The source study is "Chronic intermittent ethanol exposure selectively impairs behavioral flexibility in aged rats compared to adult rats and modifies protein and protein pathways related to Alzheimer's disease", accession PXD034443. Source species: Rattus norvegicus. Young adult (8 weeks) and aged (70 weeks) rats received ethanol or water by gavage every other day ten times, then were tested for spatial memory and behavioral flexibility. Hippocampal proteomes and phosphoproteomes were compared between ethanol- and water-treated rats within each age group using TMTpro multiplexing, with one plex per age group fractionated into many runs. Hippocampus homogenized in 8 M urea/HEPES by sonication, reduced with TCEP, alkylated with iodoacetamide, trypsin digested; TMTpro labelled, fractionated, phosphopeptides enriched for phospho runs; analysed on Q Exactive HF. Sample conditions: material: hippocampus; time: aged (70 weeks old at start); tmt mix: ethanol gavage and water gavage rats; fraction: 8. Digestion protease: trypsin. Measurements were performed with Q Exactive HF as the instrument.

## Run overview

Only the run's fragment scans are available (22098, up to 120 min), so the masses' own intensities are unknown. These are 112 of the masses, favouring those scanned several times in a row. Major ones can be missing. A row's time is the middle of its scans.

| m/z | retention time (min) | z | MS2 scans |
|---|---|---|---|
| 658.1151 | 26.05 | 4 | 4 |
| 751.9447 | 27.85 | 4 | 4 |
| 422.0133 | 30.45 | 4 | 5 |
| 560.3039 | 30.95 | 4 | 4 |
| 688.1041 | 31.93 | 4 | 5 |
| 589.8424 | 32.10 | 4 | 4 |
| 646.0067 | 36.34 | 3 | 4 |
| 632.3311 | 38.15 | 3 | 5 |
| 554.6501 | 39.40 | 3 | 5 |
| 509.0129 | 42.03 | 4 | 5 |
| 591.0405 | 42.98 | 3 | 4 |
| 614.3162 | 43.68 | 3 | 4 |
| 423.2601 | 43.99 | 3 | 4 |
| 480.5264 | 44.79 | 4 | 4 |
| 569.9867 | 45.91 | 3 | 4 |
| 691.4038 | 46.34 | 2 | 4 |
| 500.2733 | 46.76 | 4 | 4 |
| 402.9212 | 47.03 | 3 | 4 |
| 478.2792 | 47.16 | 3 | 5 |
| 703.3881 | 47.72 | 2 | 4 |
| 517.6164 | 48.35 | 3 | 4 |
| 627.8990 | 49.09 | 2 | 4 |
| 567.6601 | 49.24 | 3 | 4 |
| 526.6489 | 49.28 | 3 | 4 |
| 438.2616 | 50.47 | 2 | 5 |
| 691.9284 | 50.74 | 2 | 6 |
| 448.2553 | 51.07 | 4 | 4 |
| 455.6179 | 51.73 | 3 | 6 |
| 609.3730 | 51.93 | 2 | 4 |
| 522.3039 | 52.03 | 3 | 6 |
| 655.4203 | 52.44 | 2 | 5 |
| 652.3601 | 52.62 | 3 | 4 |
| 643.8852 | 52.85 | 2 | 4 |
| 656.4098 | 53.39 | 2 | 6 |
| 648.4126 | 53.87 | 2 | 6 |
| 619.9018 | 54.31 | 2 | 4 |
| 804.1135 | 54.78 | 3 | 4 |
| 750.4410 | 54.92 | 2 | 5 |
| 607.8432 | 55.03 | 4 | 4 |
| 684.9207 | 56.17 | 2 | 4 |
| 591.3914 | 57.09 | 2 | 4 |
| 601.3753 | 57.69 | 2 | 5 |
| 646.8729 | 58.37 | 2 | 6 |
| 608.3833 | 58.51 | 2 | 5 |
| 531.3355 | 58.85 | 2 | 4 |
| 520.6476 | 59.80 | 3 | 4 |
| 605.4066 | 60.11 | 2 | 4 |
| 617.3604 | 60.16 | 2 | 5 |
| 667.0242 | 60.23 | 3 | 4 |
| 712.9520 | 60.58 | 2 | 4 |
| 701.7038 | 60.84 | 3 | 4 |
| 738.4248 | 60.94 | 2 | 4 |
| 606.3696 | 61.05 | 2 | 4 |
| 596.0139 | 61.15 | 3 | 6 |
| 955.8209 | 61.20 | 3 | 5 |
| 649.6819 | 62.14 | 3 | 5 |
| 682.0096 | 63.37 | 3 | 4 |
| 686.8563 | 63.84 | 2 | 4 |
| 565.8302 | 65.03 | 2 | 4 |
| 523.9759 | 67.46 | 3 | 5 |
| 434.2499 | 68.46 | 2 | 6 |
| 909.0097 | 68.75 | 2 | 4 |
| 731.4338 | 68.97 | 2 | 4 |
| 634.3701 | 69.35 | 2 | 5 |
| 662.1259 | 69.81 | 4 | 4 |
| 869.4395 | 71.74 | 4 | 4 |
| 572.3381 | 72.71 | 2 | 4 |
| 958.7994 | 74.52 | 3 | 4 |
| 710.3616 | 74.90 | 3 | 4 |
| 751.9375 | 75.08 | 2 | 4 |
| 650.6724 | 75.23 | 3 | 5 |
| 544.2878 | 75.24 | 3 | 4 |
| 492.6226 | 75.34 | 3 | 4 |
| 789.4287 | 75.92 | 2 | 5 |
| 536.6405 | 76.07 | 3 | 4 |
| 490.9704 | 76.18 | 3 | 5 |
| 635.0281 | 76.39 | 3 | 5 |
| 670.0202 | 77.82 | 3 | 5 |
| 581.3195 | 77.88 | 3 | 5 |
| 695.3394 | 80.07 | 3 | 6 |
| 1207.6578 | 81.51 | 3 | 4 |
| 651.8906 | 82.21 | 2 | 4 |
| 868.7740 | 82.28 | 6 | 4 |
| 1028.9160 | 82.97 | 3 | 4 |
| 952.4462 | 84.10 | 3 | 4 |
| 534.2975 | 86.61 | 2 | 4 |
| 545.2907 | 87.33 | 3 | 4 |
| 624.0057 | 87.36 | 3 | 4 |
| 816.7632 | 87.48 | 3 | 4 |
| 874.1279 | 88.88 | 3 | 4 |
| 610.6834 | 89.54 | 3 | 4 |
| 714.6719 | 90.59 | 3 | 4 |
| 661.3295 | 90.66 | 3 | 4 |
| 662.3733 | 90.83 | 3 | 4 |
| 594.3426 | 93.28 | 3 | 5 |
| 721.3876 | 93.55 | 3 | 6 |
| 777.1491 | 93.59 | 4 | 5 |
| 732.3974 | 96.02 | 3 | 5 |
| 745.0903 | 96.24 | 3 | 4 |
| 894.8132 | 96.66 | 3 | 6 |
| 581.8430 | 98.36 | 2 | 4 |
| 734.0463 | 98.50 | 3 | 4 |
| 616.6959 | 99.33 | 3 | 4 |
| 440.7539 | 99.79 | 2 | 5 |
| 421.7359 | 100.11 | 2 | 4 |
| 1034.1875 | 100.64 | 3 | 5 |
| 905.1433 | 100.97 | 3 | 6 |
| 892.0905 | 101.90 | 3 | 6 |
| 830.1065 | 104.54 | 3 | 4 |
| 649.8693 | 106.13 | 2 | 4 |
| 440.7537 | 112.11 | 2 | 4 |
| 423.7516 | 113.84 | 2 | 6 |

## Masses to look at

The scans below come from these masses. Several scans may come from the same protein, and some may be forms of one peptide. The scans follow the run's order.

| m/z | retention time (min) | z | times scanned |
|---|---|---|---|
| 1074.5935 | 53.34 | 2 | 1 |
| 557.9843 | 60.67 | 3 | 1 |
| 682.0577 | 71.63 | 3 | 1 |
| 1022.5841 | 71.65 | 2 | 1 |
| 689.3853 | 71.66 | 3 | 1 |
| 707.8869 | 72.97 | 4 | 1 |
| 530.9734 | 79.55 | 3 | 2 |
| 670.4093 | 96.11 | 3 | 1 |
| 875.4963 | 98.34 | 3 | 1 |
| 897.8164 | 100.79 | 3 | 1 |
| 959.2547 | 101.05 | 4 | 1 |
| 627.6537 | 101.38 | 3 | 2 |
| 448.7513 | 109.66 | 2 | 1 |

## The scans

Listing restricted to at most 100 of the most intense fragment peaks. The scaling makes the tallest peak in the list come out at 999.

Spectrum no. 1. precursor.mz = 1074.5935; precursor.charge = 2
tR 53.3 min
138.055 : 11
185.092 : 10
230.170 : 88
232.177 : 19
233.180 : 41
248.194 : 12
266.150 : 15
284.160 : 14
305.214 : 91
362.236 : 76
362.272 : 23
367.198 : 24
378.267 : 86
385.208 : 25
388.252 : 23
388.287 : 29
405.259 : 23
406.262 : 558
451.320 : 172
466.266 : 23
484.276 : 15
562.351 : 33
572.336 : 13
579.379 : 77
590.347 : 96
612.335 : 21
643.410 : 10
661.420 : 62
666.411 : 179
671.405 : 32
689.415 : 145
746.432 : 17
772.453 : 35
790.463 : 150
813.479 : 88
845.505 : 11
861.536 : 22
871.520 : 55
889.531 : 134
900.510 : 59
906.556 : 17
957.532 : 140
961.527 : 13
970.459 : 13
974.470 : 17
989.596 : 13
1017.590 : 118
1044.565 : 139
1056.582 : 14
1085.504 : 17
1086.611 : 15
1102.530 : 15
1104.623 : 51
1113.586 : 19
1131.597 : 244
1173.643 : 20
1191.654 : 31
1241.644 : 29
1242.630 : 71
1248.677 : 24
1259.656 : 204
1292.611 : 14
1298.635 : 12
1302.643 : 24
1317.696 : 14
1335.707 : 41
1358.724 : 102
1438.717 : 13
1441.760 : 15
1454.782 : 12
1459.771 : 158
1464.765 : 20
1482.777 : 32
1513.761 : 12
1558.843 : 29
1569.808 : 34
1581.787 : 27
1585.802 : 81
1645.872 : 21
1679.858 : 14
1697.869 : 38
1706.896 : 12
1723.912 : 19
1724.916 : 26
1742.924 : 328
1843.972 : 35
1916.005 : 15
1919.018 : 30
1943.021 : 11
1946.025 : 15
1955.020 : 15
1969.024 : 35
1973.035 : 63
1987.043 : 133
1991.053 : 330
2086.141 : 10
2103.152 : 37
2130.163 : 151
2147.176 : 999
Peaks accounted for: {"451.320": "y1 +K[TMTpro]", "579.379": "y2 +Q", "666.411": "y3 +S", "813.479": "y4 +F", "900.510": "y5 +S", "957.532": "y6 +G", "1044.565": "y7 +S", "1131.597": "y8 +S", "1259.656": "y9 +Q", "1358.724": "y10 +V", "1459.771": "y11 +T", "1558.843": "y12 +V", "1645.872": "y13 +S", "1742.924": "y14 +P", "406.262": "b1 +[TMTpro]-T", "590.347": "b3 +PS", "689.415": "b4 +V", "790.463": "b5 +T", "889.531": "b6 +V", "1017.590": "b7 +Q", "1104.623": "b8 +S", "1191.654": "b9 +S", "1248.677": "b10 +G", "1335.707": "b11 +S", "1482.777": "b12 +F", "1569.808": "b13 +S", "1697.869": "b14 +Q", "1113.586": "y8-H2O", "1241.644": "y9-H2O", "1242.630": "y9-NH3", "1441.760": "y11-H2O", "1724.916": "y14-H2O", "572.336": "b3-H2O", "671.405": "b4-H2O", "772.453": "b5-H2O", "871.520": "b6-H2O", "1086.611": "b8-H2O", "1173.643": "b9-H2O", "1317.696": "b11-H2O", "1464.765": "b12-H2O", "1679.858": "b14-H2O", "378.267": "a1", "562.351": "a3", "661.420": "a4", "861.536": "a6", "989.596": "a7", "1454.782": "a12", "185.092": "PS internal", "266.150": "PSV-H2O internal", "284.160": "PSV internal", "385.208": "PSVT internal", "484.276": "PSVTV internal", "612.335": "PSVTVQ internal", "305.214": "tag ion"}
Peptide call: [TMTpro]-TPSVTVQSSGSFSQK[TMTpro]
Estimated probability: 0.99
Lower-ranked matches: none
Source protein: Alpha-1-inhibitor 3 (A1i3, P14046) (or a close relative)

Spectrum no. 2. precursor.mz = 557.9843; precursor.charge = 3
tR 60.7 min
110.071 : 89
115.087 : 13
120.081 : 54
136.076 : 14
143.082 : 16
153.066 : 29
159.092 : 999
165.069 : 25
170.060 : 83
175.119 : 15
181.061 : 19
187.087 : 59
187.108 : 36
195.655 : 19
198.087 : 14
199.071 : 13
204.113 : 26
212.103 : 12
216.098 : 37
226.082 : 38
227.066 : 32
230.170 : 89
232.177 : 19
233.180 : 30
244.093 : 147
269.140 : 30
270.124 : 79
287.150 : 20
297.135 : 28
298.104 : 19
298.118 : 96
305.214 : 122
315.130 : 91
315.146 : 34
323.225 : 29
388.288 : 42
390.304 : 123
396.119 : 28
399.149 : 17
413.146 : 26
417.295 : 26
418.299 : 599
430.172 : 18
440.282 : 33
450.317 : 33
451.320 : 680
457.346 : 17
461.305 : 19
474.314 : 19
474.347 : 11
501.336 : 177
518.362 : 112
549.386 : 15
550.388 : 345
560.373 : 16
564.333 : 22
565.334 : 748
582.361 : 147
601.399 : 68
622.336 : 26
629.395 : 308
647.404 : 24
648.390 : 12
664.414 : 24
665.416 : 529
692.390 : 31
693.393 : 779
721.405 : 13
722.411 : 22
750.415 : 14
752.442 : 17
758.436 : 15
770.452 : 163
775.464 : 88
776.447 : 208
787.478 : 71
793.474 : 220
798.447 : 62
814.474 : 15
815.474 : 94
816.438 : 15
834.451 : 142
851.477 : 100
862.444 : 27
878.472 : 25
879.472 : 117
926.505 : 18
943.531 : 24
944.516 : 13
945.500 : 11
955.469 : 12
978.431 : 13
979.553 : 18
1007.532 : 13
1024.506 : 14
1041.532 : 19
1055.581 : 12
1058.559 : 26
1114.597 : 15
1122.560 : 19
Peaks accounted for: {"451.320": "y1 +K[TMTpro]", "550.388": "y2 +V", "665.416": "y3 +D", "793.474": "y4 +Q", "979.553": "y5 +W", "418.299": "b1 +[TMTpro]-I", "565.334": "b2 +M[Oxidation]", "693.393": "b3 +Q", "879.472": "b4 +W", "1007.532": "b5 +Q", "1122.560": "b6 +D", "647.404": "y3-H2O", "648.390": "y3-NH3", "775.464": "y4-H2O", "776.447": "y4-NH3", "501.336": "b2-CH4SO", "629.395": "b3-CH4SO", "815.474": "b4-CH4SO", "862.444": "b4-NH3", "943.531": "b5-CH4SO", "1058.559": "b6-CH4SO", "390.304": "a1", "851.477": "a4", "216.098": "QD-CO internal", "244.093": "QD internal", "287.150": "QW-CO internal", "315.146": "QW internal", "430.172": "WQD internal", "159.092": "imm. W", "305.214": "tag ion"}
Peptide call: [TMTpro]-IM[Oxidation]QWQDVK[TMTpro]
Estimated probability: 0.99
Lower-ranked matches: none
Source protein: Alpha-1-inhibitor 3 (A1i3, P14046) (or a close relative)

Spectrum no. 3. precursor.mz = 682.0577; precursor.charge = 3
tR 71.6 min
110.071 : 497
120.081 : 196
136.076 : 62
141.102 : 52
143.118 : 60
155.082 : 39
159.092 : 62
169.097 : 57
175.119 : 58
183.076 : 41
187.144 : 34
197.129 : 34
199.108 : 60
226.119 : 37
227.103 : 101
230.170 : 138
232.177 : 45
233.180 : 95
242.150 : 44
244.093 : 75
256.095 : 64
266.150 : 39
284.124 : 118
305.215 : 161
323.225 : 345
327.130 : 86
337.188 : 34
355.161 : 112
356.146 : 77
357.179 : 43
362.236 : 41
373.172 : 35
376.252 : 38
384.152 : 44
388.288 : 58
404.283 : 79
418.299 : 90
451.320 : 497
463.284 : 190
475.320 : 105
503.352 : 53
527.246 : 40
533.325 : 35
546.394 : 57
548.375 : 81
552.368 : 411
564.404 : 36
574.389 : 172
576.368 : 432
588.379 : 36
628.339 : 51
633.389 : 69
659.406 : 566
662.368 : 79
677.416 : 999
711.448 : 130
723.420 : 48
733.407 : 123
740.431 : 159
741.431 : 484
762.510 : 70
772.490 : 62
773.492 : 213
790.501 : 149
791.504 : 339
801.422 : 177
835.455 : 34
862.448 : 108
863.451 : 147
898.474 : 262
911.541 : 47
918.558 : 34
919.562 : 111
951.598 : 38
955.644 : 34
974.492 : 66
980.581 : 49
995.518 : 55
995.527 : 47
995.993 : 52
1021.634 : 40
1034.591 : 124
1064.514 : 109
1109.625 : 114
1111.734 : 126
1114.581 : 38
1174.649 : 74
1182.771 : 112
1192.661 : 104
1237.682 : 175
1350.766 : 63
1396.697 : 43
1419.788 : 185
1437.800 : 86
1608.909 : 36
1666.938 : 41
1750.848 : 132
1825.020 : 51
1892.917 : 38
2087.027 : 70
Peaks accounted for: {"451.320": "y1 +K[TMTpro]", "552.368": "y2 +T", "740.431": "y4 +GM", "362.236": "b1 +[TMTpro]-G", "463.284": "b2 +T", "576.368": "b3 +I", "677.416": "b4 +T", "790.501": "b5 +I", "918.558": "b6 +Q", "659.406": "b4-H2O", "772.490": "b5-H2O", "548.375": "a3", "762.510": "a5", "357.179": "IQD internal", "305.215": "tag ion"}
Peptide call: [TMTpro]-GTITIQDTGIGMTK[TMTpro]
Estimated probability: 0.99
Lower-ranked matches: none
Source protein: Heat shock protein 75 kDa, mitochondrial (Trap1, Q5XHZ0)

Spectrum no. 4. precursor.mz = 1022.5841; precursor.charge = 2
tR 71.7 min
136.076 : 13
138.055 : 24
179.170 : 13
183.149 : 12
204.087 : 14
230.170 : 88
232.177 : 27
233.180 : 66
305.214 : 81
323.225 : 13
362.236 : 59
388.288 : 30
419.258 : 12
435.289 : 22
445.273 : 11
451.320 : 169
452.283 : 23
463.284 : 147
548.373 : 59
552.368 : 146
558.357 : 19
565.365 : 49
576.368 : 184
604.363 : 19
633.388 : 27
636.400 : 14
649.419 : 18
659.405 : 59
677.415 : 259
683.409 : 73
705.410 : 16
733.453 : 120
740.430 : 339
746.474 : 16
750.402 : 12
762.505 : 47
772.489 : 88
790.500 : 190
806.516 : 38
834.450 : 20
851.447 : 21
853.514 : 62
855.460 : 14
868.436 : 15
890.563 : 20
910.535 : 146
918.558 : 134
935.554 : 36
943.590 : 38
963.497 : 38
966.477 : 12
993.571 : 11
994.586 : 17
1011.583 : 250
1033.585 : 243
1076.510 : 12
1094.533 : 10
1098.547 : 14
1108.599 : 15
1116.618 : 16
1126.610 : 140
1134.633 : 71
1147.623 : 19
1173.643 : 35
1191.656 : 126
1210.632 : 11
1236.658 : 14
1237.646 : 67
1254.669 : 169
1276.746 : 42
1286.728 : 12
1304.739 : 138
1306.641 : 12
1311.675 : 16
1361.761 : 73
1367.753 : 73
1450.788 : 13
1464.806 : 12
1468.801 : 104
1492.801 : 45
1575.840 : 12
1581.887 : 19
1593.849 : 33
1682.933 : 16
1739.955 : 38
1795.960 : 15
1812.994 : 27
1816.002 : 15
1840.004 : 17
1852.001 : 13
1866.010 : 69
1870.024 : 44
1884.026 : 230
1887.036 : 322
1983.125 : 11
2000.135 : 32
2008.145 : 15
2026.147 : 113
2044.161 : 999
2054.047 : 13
Same neutral mass as scan 3, in a different charge state and at about the same time. Shared peaks include that scan's b2, b3, b4, b5, b6, y1, y2 and y4.
Peaks accounted for: {"451.320": "y1 +K[TMTpro]", "552.368": "y2 +T", "683.409": "y3 +M", "740.430": "y4 +G", "853.514": "y5 +I", "910.535": "y6 +G", "1011.583": "y7 +T", "1126.610": "y8 +D", "1254.669": "y9 +Q", "1367.753": "y10 +I", "1468.801": "y11 +T", "1581.887": "y12 +I", "1682.933": "y13 +T", "362.236": "b1 +[TMTpro]-G", "463.284": "b2 +T", "576.368": "b3 +I", "677.415": "b4 +T", "790.500": "b5 +I", "918.558": "b6 +Q", "1033.585": "b7 +D", "1134.633": "b8 +T", "1191.656": "b9 +G", "1304.739": "b10 +I", "1361.761": "b11 +G", "1492.801": "b12 +M", "1593.849": "b13 +T", "993.571": "y7-H2O", "1108.599": "y8-H2O", "1236.658": "y9-H2O", "1237.646": "y9-NH3", "1450.788": "y11-H2O", "445.273": "b2-H2O", "558.357": "b3-H2O", "659.405": "b4-H2O", "772.489": "b5-H2O", "1116.618": "b8-H2O", "1173.643": "b9-H2O", "1286.728": "b10-H2O", "1575.840": "b13-H2O", "435.289": "a2", "548.373": "a3", "649.419": "a4", "762.505": "a5", "890.563": "a6", "1276.746": "a10", "1464.806": "a12", "2044.161": "prec", "305.214": "tag ion"}
Peptide call: [TMTpro]-GTITIQDTGIGMTK[TMTpro]
Estimated probability: 0.99
Lower-ranked matches: none
Source protein: Heat shock protein 75 kDa, mitochondrial (Trap1, Q5XHZ0)

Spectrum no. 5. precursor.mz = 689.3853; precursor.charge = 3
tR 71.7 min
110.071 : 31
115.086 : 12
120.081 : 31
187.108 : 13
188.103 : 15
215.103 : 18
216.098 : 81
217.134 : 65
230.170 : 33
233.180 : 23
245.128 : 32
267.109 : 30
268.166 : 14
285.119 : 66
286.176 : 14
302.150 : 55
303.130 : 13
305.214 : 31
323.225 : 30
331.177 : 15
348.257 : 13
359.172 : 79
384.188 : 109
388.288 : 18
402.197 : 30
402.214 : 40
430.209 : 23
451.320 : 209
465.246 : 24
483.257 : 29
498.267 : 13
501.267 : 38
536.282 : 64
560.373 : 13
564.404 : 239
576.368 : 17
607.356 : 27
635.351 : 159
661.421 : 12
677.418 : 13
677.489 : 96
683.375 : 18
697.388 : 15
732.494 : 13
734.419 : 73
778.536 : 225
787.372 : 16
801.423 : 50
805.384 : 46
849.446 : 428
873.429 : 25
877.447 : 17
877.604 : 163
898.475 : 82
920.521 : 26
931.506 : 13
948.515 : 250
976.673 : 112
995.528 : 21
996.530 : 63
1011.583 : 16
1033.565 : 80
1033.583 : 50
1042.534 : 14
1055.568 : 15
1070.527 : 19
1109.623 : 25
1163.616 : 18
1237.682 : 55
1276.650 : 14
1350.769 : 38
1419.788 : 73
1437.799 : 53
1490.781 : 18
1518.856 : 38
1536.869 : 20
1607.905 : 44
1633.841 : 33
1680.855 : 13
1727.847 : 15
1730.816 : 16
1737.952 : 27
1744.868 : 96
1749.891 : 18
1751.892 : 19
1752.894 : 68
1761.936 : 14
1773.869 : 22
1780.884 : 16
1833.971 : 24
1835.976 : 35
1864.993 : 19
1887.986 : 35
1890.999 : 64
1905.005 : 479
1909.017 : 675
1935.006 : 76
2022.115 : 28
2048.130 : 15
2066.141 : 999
Peaks accounted for: -
Peptide call: unknown

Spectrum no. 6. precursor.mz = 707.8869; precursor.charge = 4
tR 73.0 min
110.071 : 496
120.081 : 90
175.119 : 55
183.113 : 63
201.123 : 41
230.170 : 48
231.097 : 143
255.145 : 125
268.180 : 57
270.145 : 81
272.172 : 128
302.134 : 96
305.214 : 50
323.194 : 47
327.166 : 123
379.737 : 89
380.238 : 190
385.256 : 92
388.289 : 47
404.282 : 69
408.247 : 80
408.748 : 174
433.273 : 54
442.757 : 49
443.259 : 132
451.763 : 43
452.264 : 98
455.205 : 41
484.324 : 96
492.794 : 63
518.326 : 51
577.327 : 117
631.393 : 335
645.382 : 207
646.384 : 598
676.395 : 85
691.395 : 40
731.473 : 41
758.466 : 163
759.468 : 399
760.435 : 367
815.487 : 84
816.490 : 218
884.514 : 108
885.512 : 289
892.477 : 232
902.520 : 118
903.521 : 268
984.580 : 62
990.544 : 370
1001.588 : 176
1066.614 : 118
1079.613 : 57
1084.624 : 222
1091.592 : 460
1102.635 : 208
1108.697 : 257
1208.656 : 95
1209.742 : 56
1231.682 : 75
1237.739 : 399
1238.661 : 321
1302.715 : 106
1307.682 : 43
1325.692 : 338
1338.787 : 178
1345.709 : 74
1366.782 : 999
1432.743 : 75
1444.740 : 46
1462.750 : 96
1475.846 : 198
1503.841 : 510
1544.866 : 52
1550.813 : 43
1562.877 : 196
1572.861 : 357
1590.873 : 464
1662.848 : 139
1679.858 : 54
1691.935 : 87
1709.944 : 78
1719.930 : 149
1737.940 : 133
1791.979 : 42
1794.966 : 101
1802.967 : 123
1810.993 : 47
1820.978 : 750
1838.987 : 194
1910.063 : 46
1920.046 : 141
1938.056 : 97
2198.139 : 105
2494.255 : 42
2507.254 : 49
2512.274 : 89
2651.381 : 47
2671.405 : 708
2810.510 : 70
Peaks accounted for: {"175.119": "y1 +R", "272.172": "y2 +P", "385.256": "y3 +L", "484.324": "y4 +V", "631.393": "y5 +F", "760.435": "y6 +E", "990.544": "y8 +VM", "1091.592": "y9 +T", "1238.661": "y10 +F", "1325.692": "y11 +S", "1462.750": "y12 +H", "433.273": "b1 +[TMTpro]-Q", "577.327": "b3 +SG", "676.395": "b4 +V", "1108.697": "b5 +K[TMTpro]", "1237.739": "b6 +E", "1366.782": "b7 +E", "1503.841": "b8 +H", "1590.873": "b9 +S", "1737.940": "b10 +F", "1838.987": "b11 +T", "1938.056": "b12 +V", "2198.139": "b14 +ME", "255.145": "y2-NH3", "1307.682": "y11-H2O", "1444.740": "y12-H2O", "1572.861": "b9-H2O", "1719.930": "b10-H2O", "1820.978": "b11-H2O", "1920.046": "b12-H2O", "1209.742": "a6", "1338.787": "a7", "1475.846": "a8", "1562.877": "a9", "1709.944": "a10", "1810.993": "a11", "1910.063": "a12", "183.113": "TV-H2O internal", "201.123": "TV internal", "691.395": "K[TMTpro]EE internal", "110.071": "imm. H", "120.081": "imm. F", "305.214": "tag ion"}
Peptide call: [TMTpro]-QSGVK[TMTpro]EEHSFTVMEFVLPR
Estimated probability: 0.99
Lower-ranked matches: none
Source protein: Alpha-1-inhibitor 3 (A1i3, P14046) (or a close relative)

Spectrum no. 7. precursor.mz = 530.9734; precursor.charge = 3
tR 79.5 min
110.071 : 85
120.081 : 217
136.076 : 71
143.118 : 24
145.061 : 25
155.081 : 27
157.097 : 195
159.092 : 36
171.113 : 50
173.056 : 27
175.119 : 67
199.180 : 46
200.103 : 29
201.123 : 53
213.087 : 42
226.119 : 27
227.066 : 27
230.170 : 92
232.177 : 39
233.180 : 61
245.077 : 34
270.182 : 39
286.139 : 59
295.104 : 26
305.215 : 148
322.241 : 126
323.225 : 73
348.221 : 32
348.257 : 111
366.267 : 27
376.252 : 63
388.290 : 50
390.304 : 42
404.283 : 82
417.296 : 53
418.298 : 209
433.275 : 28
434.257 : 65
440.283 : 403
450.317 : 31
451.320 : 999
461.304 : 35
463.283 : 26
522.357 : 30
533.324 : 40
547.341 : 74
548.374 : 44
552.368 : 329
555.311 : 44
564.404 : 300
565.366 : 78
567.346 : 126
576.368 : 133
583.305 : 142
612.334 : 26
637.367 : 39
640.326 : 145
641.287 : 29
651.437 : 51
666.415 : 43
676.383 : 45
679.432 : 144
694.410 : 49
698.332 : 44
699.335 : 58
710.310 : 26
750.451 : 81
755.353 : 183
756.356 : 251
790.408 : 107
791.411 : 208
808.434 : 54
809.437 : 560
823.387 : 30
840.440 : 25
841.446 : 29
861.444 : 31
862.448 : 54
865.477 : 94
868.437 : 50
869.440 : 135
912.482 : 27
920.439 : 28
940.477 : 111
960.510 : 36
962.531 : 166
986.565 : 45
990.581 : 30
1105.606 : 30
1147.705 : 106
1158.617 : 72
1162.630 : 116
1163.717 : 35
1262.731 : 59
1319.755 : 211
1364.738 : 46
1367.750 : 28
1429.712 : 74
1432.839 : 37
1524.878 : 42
Peaks accounted for: {"451.320": "y1 +K[TMTpro]", "552.368": "y2 +T", "651.437": "y3 +V", "418.298": "b1 +[TMTpro]-L", "565.366": "b2 +F", "694.410": "b3 +E", "809.437": "b4 +D", "940.477": "b5 +M", "390.304": "a1", "666.415": "a3", "912.482": "a5", "120.081": "imm. F", "305.215": "tag ion"}
Peptide call: [TMTpro]-LFEDMVTK[TMTpro]
Estimated probability: 0.99
Lower-ranked matches: none
Source protein: F-box protein 41 (Fbxo41, A0A0G2K9A9)

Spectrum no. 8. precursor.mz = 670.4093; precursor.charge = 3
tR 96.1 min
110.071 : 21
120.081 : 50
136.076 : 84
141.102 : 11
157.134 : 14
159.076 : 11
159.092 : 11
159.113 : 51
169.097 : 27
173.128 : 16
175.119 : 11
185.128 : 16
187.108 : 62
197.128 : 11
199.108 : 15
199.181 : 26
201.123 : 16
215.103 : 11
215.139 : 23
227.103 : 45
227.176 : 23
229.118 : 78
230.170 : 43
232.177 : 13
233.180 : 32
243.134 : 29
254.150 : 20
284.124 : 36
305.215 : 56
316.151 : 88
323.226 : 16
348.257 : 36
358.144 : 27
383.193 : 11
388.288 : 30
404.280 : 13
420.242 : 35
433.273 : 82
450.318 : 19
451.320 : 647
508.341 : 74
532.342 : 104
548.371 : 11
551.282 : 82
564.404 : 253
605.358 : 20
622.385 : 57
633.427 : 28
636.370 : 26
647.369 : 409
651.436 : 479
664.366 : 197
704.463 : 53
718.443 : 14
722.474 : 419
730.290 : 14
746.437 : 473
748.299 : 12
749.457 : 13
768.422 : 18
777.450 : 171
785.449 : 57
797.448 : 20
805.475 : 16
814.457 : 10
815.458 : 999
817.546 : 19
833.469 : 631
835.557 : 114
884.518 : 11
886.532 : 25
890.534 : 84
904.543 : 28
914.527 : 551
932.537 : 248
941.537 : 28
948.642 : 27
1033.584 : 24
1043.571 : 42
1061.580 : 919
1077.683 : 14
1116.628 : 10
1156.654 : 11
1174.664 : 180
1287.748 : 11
Peaks accounted for: {"451.320": "y1 +K[TMTpro]", "564.404": "y2 +L", "651.436": "y3 +S", "722.474": "y4 +A", "835.557": "y5 +L", "948.642": "y6 +L", "1077.683": "y7 +E", "433.273": "b1 +[TMTpro]-Q", "532.342": "b2 +V", "647.369": "b3 +D", "746.437": "b4 +V", "833.469": "b5 +S", "932.537": "b6 +V", "1061.580": "b7 +E", "1174.664": "b8 +L", "1287.748": "b9 +L", "633.427": "y3-H2O", "704.463": "y4-H2O", "817.546": "y5-H2O", "815.458": "b5-H2O", "914.527": "b6-H2O", "1043.571": "b7-H2O", "1156.654": "b8-H2O", "718.443": "a4", "805.475": "a5", "904.543": "a6", "1033.584": "a7", "157.134": "LA-CO internal", "159.076": "AS internal", "159.113": "VS-CO internal", "169.097": "VS-H2O internal", "173.128": "SL-CO internal", "185.128": "LA internal", "187.108": "VS internal", "199.181": "LL-CO internal", "201.123": "SL internal", "215.103": "VD internal", "215.139": "EL-CO internal", "227.176": "LL internal", "229.118": "VE internal", "243.134": "EL internal", "316.151": "SVE internal", "305.215": "tag ion"}
Peptide call: [TMTpro]-QVDVSVELLASLK[TMTpro]
Estimated probability: 0.99
Lower-ranked matches: none
Source protein: F-box protein 41 (Fbxo41, A0A0G2K9A9)

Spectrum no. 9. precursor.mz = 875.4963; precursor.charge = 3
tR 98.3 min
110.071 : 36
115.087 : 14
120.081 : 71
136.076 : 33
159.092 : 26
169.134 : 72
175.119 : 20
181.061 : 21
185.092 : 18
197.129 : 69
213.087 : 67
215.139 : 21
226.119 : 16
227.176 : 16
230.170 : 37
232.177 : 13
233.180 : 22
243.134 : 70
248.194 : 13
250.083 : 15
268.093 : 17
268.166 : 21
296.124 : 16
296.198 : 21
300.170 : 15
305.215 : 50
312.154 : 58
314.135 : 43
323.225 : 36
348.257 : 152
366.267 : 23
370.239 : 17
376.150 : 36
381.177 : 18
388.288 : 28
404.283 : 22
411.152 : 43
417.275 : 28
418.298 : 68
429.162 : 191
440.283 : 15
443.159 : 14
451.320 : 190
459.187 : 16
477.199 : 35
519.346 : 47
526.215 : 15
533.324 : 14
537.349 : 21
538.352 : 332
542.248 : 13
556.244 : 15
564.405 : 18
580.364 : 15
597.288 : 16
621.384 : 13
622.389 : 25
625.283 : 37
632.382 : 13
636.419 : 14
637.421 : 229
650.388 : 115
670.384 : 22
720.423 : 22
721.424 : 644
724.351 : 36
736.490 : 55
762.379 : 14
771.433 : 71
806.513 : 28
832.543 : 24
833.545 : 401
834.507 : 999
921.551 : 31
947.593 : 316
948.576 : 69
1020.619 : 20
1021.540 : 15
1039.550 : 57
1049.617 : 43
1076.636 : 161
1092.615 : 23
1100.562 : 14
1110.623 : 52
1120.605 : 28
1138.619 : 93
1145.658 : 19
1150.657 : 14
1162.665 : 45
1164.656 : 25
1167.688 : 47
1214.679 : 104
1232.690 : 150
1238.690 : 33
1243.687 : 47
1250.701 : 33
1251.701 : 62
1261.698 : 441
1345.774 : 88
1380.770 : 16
Peaks accounted for: {"451.320": "y1 +K[TMTpro]", "538.352": "y2 +S", "637.421": "y3 +V", "736.490": "y4 +V", "833.545": "y5 +P", "417.275": "y5++", "948.576": "y6 +D", "1049.617": "y7 +T", "1261.698": "y9 +PD", "418.298": "b1 +[TMTpro]-I", "519.346": "b2 +T", "650.388": "b3 +M", "721.424": "b4 +A", "834.507": "b5 +L", "947.593": "b6 +L", "1076.636": "b7 +E", "1250.701": "b9 +SS", "1243.687": "y9-H2O", "632.382": "b3-H2O", "1145.658": "b8-H2O", "1232.690": "b9-H2O", "1345.774": "b10-H2O", "622.389": "a3", "806.513": "a5", "169.134": "PV-CO internal", "185.092": "PD-CO internal", "197.129": "PV internal", "213.087": "PD internal", "215.139": "LE-CO internal", "227.176": "LL internal", "243.134": "LE internal", "296.124": "PDT-H2O internal", "296.198": "PVV internal", "312.154": "DPV internal", "314.135": "PDT internal", "429.162": "PDTD internal", "526.215": "PDTDP internal", "625.283": "PDTDPV internal", "305.215": "tag ion"}
Peptide call: [TMTpro]-ITMALLESSLPDTDPVVSK[TMTpro]
Estimated probability: 0.99
Lower-ranked matches: none
Source protein: Alpha-1-inhibitor 3 (A1i3, P14046) (or a close relative)

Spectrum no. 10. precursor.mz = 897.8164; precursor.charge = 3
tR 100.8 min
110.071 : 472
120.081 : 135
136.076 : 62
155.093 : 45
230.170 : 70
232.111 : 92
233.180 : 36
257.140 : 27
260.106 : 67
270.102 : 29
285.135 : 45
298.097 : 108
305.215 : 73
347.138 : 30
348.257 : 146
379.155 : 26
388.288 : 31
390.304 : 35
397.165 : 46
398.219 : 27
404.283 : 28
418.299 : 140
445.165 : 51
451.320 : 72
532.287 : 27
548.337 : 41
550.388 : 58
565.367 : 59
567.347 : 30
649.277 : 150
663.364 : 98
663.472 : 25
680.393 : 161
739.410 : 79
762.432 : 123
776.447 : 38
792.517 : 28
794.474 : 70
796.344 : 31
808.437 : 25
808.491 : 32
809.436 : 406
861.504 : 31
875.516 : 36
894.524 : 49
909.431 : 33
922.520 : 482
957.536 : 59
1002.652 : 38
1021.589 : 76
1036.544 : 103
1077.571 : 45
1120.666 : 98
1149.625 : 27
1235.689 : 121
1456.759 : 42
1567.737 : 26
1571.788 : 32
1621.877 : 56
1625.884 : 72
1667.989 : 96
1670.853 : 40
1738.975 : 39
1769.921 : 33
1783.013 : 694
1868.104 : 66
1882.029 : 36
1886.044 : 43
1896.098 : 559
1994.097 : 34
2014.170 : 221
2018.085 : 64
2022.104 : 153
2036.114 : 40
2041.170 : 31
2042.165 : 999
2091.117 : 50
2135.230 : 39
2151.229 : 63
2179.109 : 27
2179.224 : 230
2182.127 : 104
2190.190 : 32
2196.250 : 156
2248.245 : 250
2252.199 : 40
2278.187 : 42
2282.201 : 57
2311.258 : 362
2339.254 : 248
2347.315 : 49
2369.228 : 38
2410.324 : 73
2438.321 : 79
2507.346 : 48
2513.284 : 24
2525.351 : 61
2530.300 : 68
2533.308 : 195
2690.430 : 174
Peaks accounted for: {"649.277": "y5", "796.344": "y6 +F", "909.431": "y7 +L", "1456.759": "y9 +K[TMTpro]D", "1571.788": "y10 +D", "1670.853": "y11 +V", "1769.921": "y12 +V", "418.299": "b1 +[TMTpro]-L", "565.367": "b2 +F", "680.393": "b3 +D", "809.436": "b4 +E", "922.520": "b5 +L", "1021.589": "b6 +V", "1120.666": "b7 +V", "1235.689": "b8 +D", "1667.989": "b9 +K[TMTpro]", "1783.013": "b10 +D", "1896.098": "b11 +L", "390.304": "a1", "894.524": "a5", "1868.104": "a11", "347.138": "C[Carbamidomethyl]VS internal", "397.165": "HC[Carbamidomethyl]V internal", "398.219": "LFH internal", "445.165": "FHC[Carbamidomethyl] internal", "663.364": "DK[TMTpro]D internal", "762.432": "VDK[TMTpro]D internal", "776.447": "DK[TMTpro]DL internal", "808.491": "K[TMTpro]DLF internal", "110.071": "imm. H", "120.081": "imm. F", "305.215": "tag ion"}
Peptide call: [TMTpro]-LFDELVVDK[TMTpro]DLFHC[Carbamidomethyl]VSF
Estimated probability: 0.99
Lower-ranked matches: none
Source protein: Alpha-1-inhibitor 3 (A1i3, P14046)

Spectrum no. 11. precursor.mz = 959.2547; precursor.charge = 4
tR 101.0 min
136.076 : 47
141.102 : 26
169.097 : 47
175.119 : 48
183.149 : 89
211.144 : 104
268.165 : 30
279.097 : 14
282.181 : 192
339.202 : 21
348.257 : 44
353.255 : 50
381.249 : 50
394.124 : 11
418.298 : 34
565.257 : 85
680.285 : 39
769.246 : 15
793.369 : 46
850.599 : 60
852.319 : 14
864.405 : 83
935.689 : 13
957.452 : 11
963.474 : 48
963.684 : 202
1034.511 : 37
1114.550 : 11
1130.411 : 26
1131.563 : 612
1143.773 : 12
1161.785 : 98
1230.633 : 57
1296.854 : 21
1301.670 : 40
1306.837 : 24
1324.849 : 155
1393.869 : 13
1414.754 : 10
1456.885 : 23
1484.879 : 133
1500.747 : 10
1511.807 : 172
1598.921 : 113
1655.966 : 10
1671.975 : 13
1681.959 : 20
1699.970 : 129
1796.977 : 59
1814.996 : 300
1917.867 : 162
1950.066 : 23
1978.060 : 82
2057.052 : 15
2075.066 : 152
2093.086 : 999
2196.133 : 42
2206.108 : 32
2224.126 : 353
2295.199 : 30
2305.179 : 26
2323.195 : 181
Peaks accounted for: {"175.119": "y1 +R", "565.257": "y5", "680.285": "y6 +D", "793.369": "y7 +L", "864.405": "y8 +A", "963.474": "y9 +V", "1034.511": "y10 +A", "1131.563": "y11 +P", "1230.633": "y12 +V", "1301.670": "y13 +A", "1414.754": "y14 +L", "1511.807": "y15 +P", "418.298": "b1 +[TMTpro]-I", "850.599": "b2 +K[TMTpro]", "963.684": "b3 +L", "1161.785": "b5 +PT", "1324.849": "b6 +Y", "1484.879": "b7 +C[Carbamidomethyl]", "1598.921": "b8 +N", "1699.970": "b9 +T", "1814.996": "b10 +D", "1978.060": "b11 +Y", "2093.086": "b12 +D", "2224.126": "b13 +M", "2323.195": "b14 +V", "1143.773": "b5-H2O", "1306.837": "b6-H2O", "1681.959": "b9-H2O", "1796.977": "b10-H2O", "2075.066": "b12-H2O", "2206.108": "b13-H2O", "2305.179": "b14-H2O", "935.689": "a3", "1296.854": "a6", "1456.885": "a7", "1671.975": "a9", "1950.066": "a11", "2196.133": "a13", "2295.199": "a14", "141.102": "PA-CO internal", "169.097": "PA internal", "183.149": "LP-CO internal", "211.144": "LP internal", "268.165": "AVP internal", "279.097": "DY internal", "282.181": "PLA internal", "339.202": "AVPA internal", "381.249": "VPLA internal", "394.124": "DYD internal", "136.076": "imm. Y"}
Peptide call: [TMTpro]-IK[TMTpro]LPTYC[Carbamidomethyl]NTDYDMVPLAVPAVALDSSTDR
Estimated probability: 0.99
Lower-ranked matches: none
Source protein: Alpha-1-inhibitor 3 (A1i3, P14046)

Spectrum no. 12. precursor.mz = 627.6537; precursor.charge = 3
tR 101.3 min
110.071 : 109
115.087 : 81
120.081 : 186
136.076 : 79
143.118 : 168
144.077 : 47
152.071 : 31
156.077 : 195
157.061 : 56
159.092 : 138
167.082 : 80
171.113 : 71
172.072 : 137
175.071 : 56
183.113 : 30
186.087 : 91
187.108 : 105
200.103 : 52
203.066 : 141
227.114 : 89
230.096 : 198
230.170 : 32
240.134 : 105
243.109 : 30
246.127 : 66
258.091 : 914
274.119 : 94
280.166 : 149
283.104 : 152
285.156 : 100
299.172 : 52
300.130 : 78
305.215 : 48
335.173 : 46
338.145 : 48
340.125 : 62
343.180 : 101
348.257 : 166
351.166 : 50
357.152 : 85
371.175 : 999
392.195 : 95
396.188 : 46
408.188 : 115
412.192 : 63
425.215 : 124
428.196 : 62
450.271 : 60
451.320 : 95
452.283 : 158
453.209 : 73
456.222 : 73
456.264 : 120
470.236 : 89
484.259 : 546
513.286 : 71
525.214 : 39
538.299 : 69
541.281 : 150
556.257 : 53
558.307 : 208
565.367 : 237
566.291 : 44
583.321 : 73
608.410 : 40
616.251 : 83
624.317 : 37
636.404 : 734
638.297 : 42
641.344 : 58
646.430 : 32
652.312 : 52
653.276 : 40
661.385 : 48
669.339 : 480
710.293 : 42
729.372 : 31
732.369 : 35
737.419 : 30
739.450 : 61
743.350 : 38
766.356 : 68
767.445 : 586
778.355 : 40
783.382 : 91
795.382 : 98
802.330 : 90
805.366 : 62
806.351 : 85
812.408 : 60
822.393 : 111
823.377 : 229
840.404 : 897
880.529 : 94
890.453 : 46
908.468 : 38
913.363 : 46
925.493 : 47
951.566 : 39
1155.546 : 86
Peaks accounted for: {"156.077": "y1 +H", "227.114": "y2 +A", "456.222": "y4 +TQ", "616.251": "y5 +C[Carbamidomethyl]", "802.330": "y6 +W", "452.283": "b1 +[TMTpro]-F", "565.367": "b2 +L", "636.404": "b3 +A", "767.445": "b4 +M", "880.529": "b5 +L", "951.566": "b6 +A", "338.145": "y3-NH3", "913.363": "y7-NH3", "608.410": "a3", "739.450": "a4", "110.071": "imm. H", "120.081": "imm. F", "159.092": "imm. W", "305.215": "tag ion"}
Peptide call: [TMTpro]-FLAMLAQWC[Carbamidomethyl]TQAH
Estimated probability: 0.99
Lower-ranked matches: none
Source protein: F-box protein 41 (Fbxo41, A0A0G2K9A9)

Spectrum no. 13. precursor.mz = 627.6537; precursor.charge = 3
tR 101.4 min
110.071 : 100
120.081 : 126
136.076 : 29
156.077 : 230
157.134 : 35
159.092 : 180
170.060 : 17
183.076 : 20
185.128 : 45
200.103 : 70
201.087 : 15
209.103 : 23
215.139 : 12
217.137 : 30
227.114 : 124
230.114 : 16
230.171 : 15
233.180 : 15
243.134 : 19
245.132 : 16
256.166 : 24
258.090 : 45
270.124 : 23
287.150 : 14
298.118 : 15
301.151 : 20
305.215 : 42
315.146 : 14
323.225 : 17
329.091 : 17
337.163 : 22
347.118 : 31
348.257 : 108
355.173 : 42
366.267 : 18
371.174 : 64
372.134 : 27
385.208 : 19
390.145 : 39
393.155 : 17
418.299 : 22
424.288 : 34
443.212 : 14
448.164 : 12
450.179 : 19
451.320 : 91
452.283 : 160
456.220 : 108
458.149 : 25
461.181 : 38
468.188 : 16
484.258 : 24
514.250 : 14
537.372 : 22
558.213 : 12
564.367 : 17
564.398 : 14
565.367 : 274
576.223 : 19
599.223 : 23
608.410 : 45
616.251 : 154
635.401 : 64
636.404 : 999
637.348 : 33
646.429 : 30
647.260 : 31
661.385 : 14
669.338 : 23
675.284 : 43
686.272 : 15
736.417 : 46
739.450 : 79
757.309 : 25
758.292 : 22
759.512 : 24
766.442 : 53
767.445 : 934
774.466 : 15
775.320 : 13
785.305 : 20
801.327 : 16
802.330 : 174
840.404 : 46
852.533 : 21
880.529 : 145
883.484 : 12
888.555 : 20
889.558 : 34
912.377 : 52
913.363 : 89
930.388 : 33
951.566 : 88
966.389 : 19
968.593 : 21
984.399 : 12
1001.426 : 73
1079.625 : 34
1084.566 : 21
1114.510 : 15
Same precursor as scan 12 and at about the same time. Shared peaks include that scan's b4, b5, b6, y1, y2, y4, y5 and y6.
Peaks accounted for: {"156.077": "y1 +H", "227.114": "y2 +A", "355.173": "y3 +Q", "456.220": "y4 +T", "616.251": "y5 +C[Carbamidomethyl]", "802.330": "y6 +W", "930.388": "y7 +Q", "1001.426": "y8 +A", "1114.510": "y9 +L", "452.283": "b1 +[TMTpro]-F", "565.367": "b2 +L", "636.404": "b3 +A", "767.445": "b4 +M", "880.529": "b5 +L", "951.566": "b6 +A", "1079.625": "b7 +Q", "209.103": "y2-H2O", "337.163": "y3-H2O", "599.223": "y5-NH3", "785.305": "y6-NH3", "393.155": "y6-NH3++", "912.377": "y7-H2O", "913.363": "y7-NH3", "984.399": "y8-NH3", "424.288": "a1", "537.372": "a2", "608.410": "a3", "739.450": "a4", "852.533": "a5", "157.134": "LA-CO internal", "185.128": "LA internal", "200.103": "AQ internal", "217.137": "ML-CO internal", "230.114": "TQ internal", "245.132": "ML internal", "287.150": "QW-CO internal", "301.151": "TQA internal", "315.146": "QW internal", "347.118": "WC[Carbamidomethyl] internal", "372.134": "C[Carbamidomethyl]TQ-H2O internal", "390.145": "C[Carbamidomethyl]TQ internal", "448.164": "WC[Carbamidomethyl]T internal", "461.181": "C[Carbamidomethyl]TQA internal", "576.223": "QWC[Carbamidomethyl]T internal", "110.071": "imm. H", "120.081": "imm. F", "159.092": "imm. W", "305.215": "tag ion"}
Peptide call: [TMTpro]-FLAMLAQWC[Carbamidomethyl]TQAH
Estimated probability: 0.99
Lower-ranked matches: none
Source protein: F-box protein 41 (Fbxo41, A0A0G2K9A9)

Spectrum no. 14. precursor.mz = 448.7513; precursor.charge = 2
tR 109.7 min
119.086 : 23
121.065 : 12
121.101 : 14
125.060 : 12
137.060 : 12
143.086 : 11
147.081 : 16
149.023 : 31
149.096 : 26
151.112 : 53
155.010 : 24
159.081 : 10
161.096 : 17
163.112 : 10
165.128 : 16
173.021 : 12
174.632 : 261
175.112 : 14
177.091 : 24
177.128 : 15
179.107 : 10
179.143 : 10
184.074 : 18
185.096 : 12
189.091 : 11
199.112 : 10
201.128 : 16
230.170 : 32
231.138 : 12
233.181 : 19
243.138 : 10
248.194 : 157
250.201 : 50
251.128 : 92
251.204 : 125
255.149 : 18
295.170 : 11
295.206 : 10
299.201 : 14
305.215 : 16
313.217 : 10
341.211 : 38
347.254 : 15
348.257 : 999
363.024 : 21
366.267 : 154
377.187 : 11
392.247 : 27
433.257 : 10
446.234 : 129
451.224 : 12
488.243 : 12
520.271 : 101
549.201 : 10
Peaks accounted for: -
Peptide call: no peptide assigned

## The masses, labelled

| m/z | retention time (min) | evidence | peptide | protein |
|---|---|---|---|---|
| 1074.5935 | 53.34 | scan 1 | [TMTpro]-TPSVTVQSSGSFSQK[TMTpro] | A1i3 (or a close relative) |
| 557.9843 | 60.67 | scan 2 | [TMTpro]-IM[Oxidation]QWQDVK[TMTpro] | A1i3 (or a close relative) |
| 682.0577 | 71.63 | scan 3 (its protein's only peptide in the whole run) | [TMTpro]-GTITIQDTGIGMTK[TMTpro] | Trap1 (rests on one peptide) |
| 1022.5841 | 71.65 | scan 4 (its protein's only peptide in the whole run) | [TMTpro]-GTITIQDTGIGMTK[TMTpro] | Trap1 (rests on one peptide) |
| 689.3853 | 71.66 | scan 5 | not assigned | - |
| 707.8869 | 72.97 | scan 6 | [TMTpro]-QSGVK[TMTpro]EEHSFTVMEFVLPR | A1i3 (or a close relative) |
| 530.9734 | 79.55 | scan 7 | [TMTpro]-LFEDMVTK[TMTpro] | Fbxo41 |
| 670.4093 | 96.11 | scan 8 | [TMTpro]-QVDVSVELLASLK[TMTpro] | Fbxo41 |
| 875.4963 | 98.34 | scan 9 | [TMTpro]-ITMALLESSLPDTDPVVSK[TMTpro] | A1i3 (or a close relative) |
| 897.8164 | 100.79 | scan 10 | [TMTpro]-LFDELVVDK[TMTpro]DLFHC[Carbamidomethyl]VSF | A1i3 |
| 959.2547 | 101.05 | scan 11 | [TMTpro]-IK[TMTpro]LPTYC[Carbamidomethyl]NTDYDMVPLAVPAVALDSSTDR | A1i3 |
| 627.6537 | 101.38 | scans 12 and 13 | [TMTpro]-FLAMLAQWC[Carbamidomethyl]TQAH | Fbxo41 |
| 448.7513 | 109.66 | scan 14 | not assigned | - |

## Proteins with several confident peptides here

- Scans 1, 2, 6, 9, 10 and 11: 6 peptides of Alpha-1-inhibitor 3 (A1i3, P14046). These scans cover residues 73-89, 175-182, 210-228, 672-700, 1108-1126 and 1278-1292 of its 1477 residues. 4 of the peptides could also come from a close relative.
- Scans 7, 8, 12 and 13: 3 peptides of F-box protein 41 (Fbxo41, A0A0G2K9A9). These scans cover residues 273-285, 601-613 and 844-851 of its 952 residues.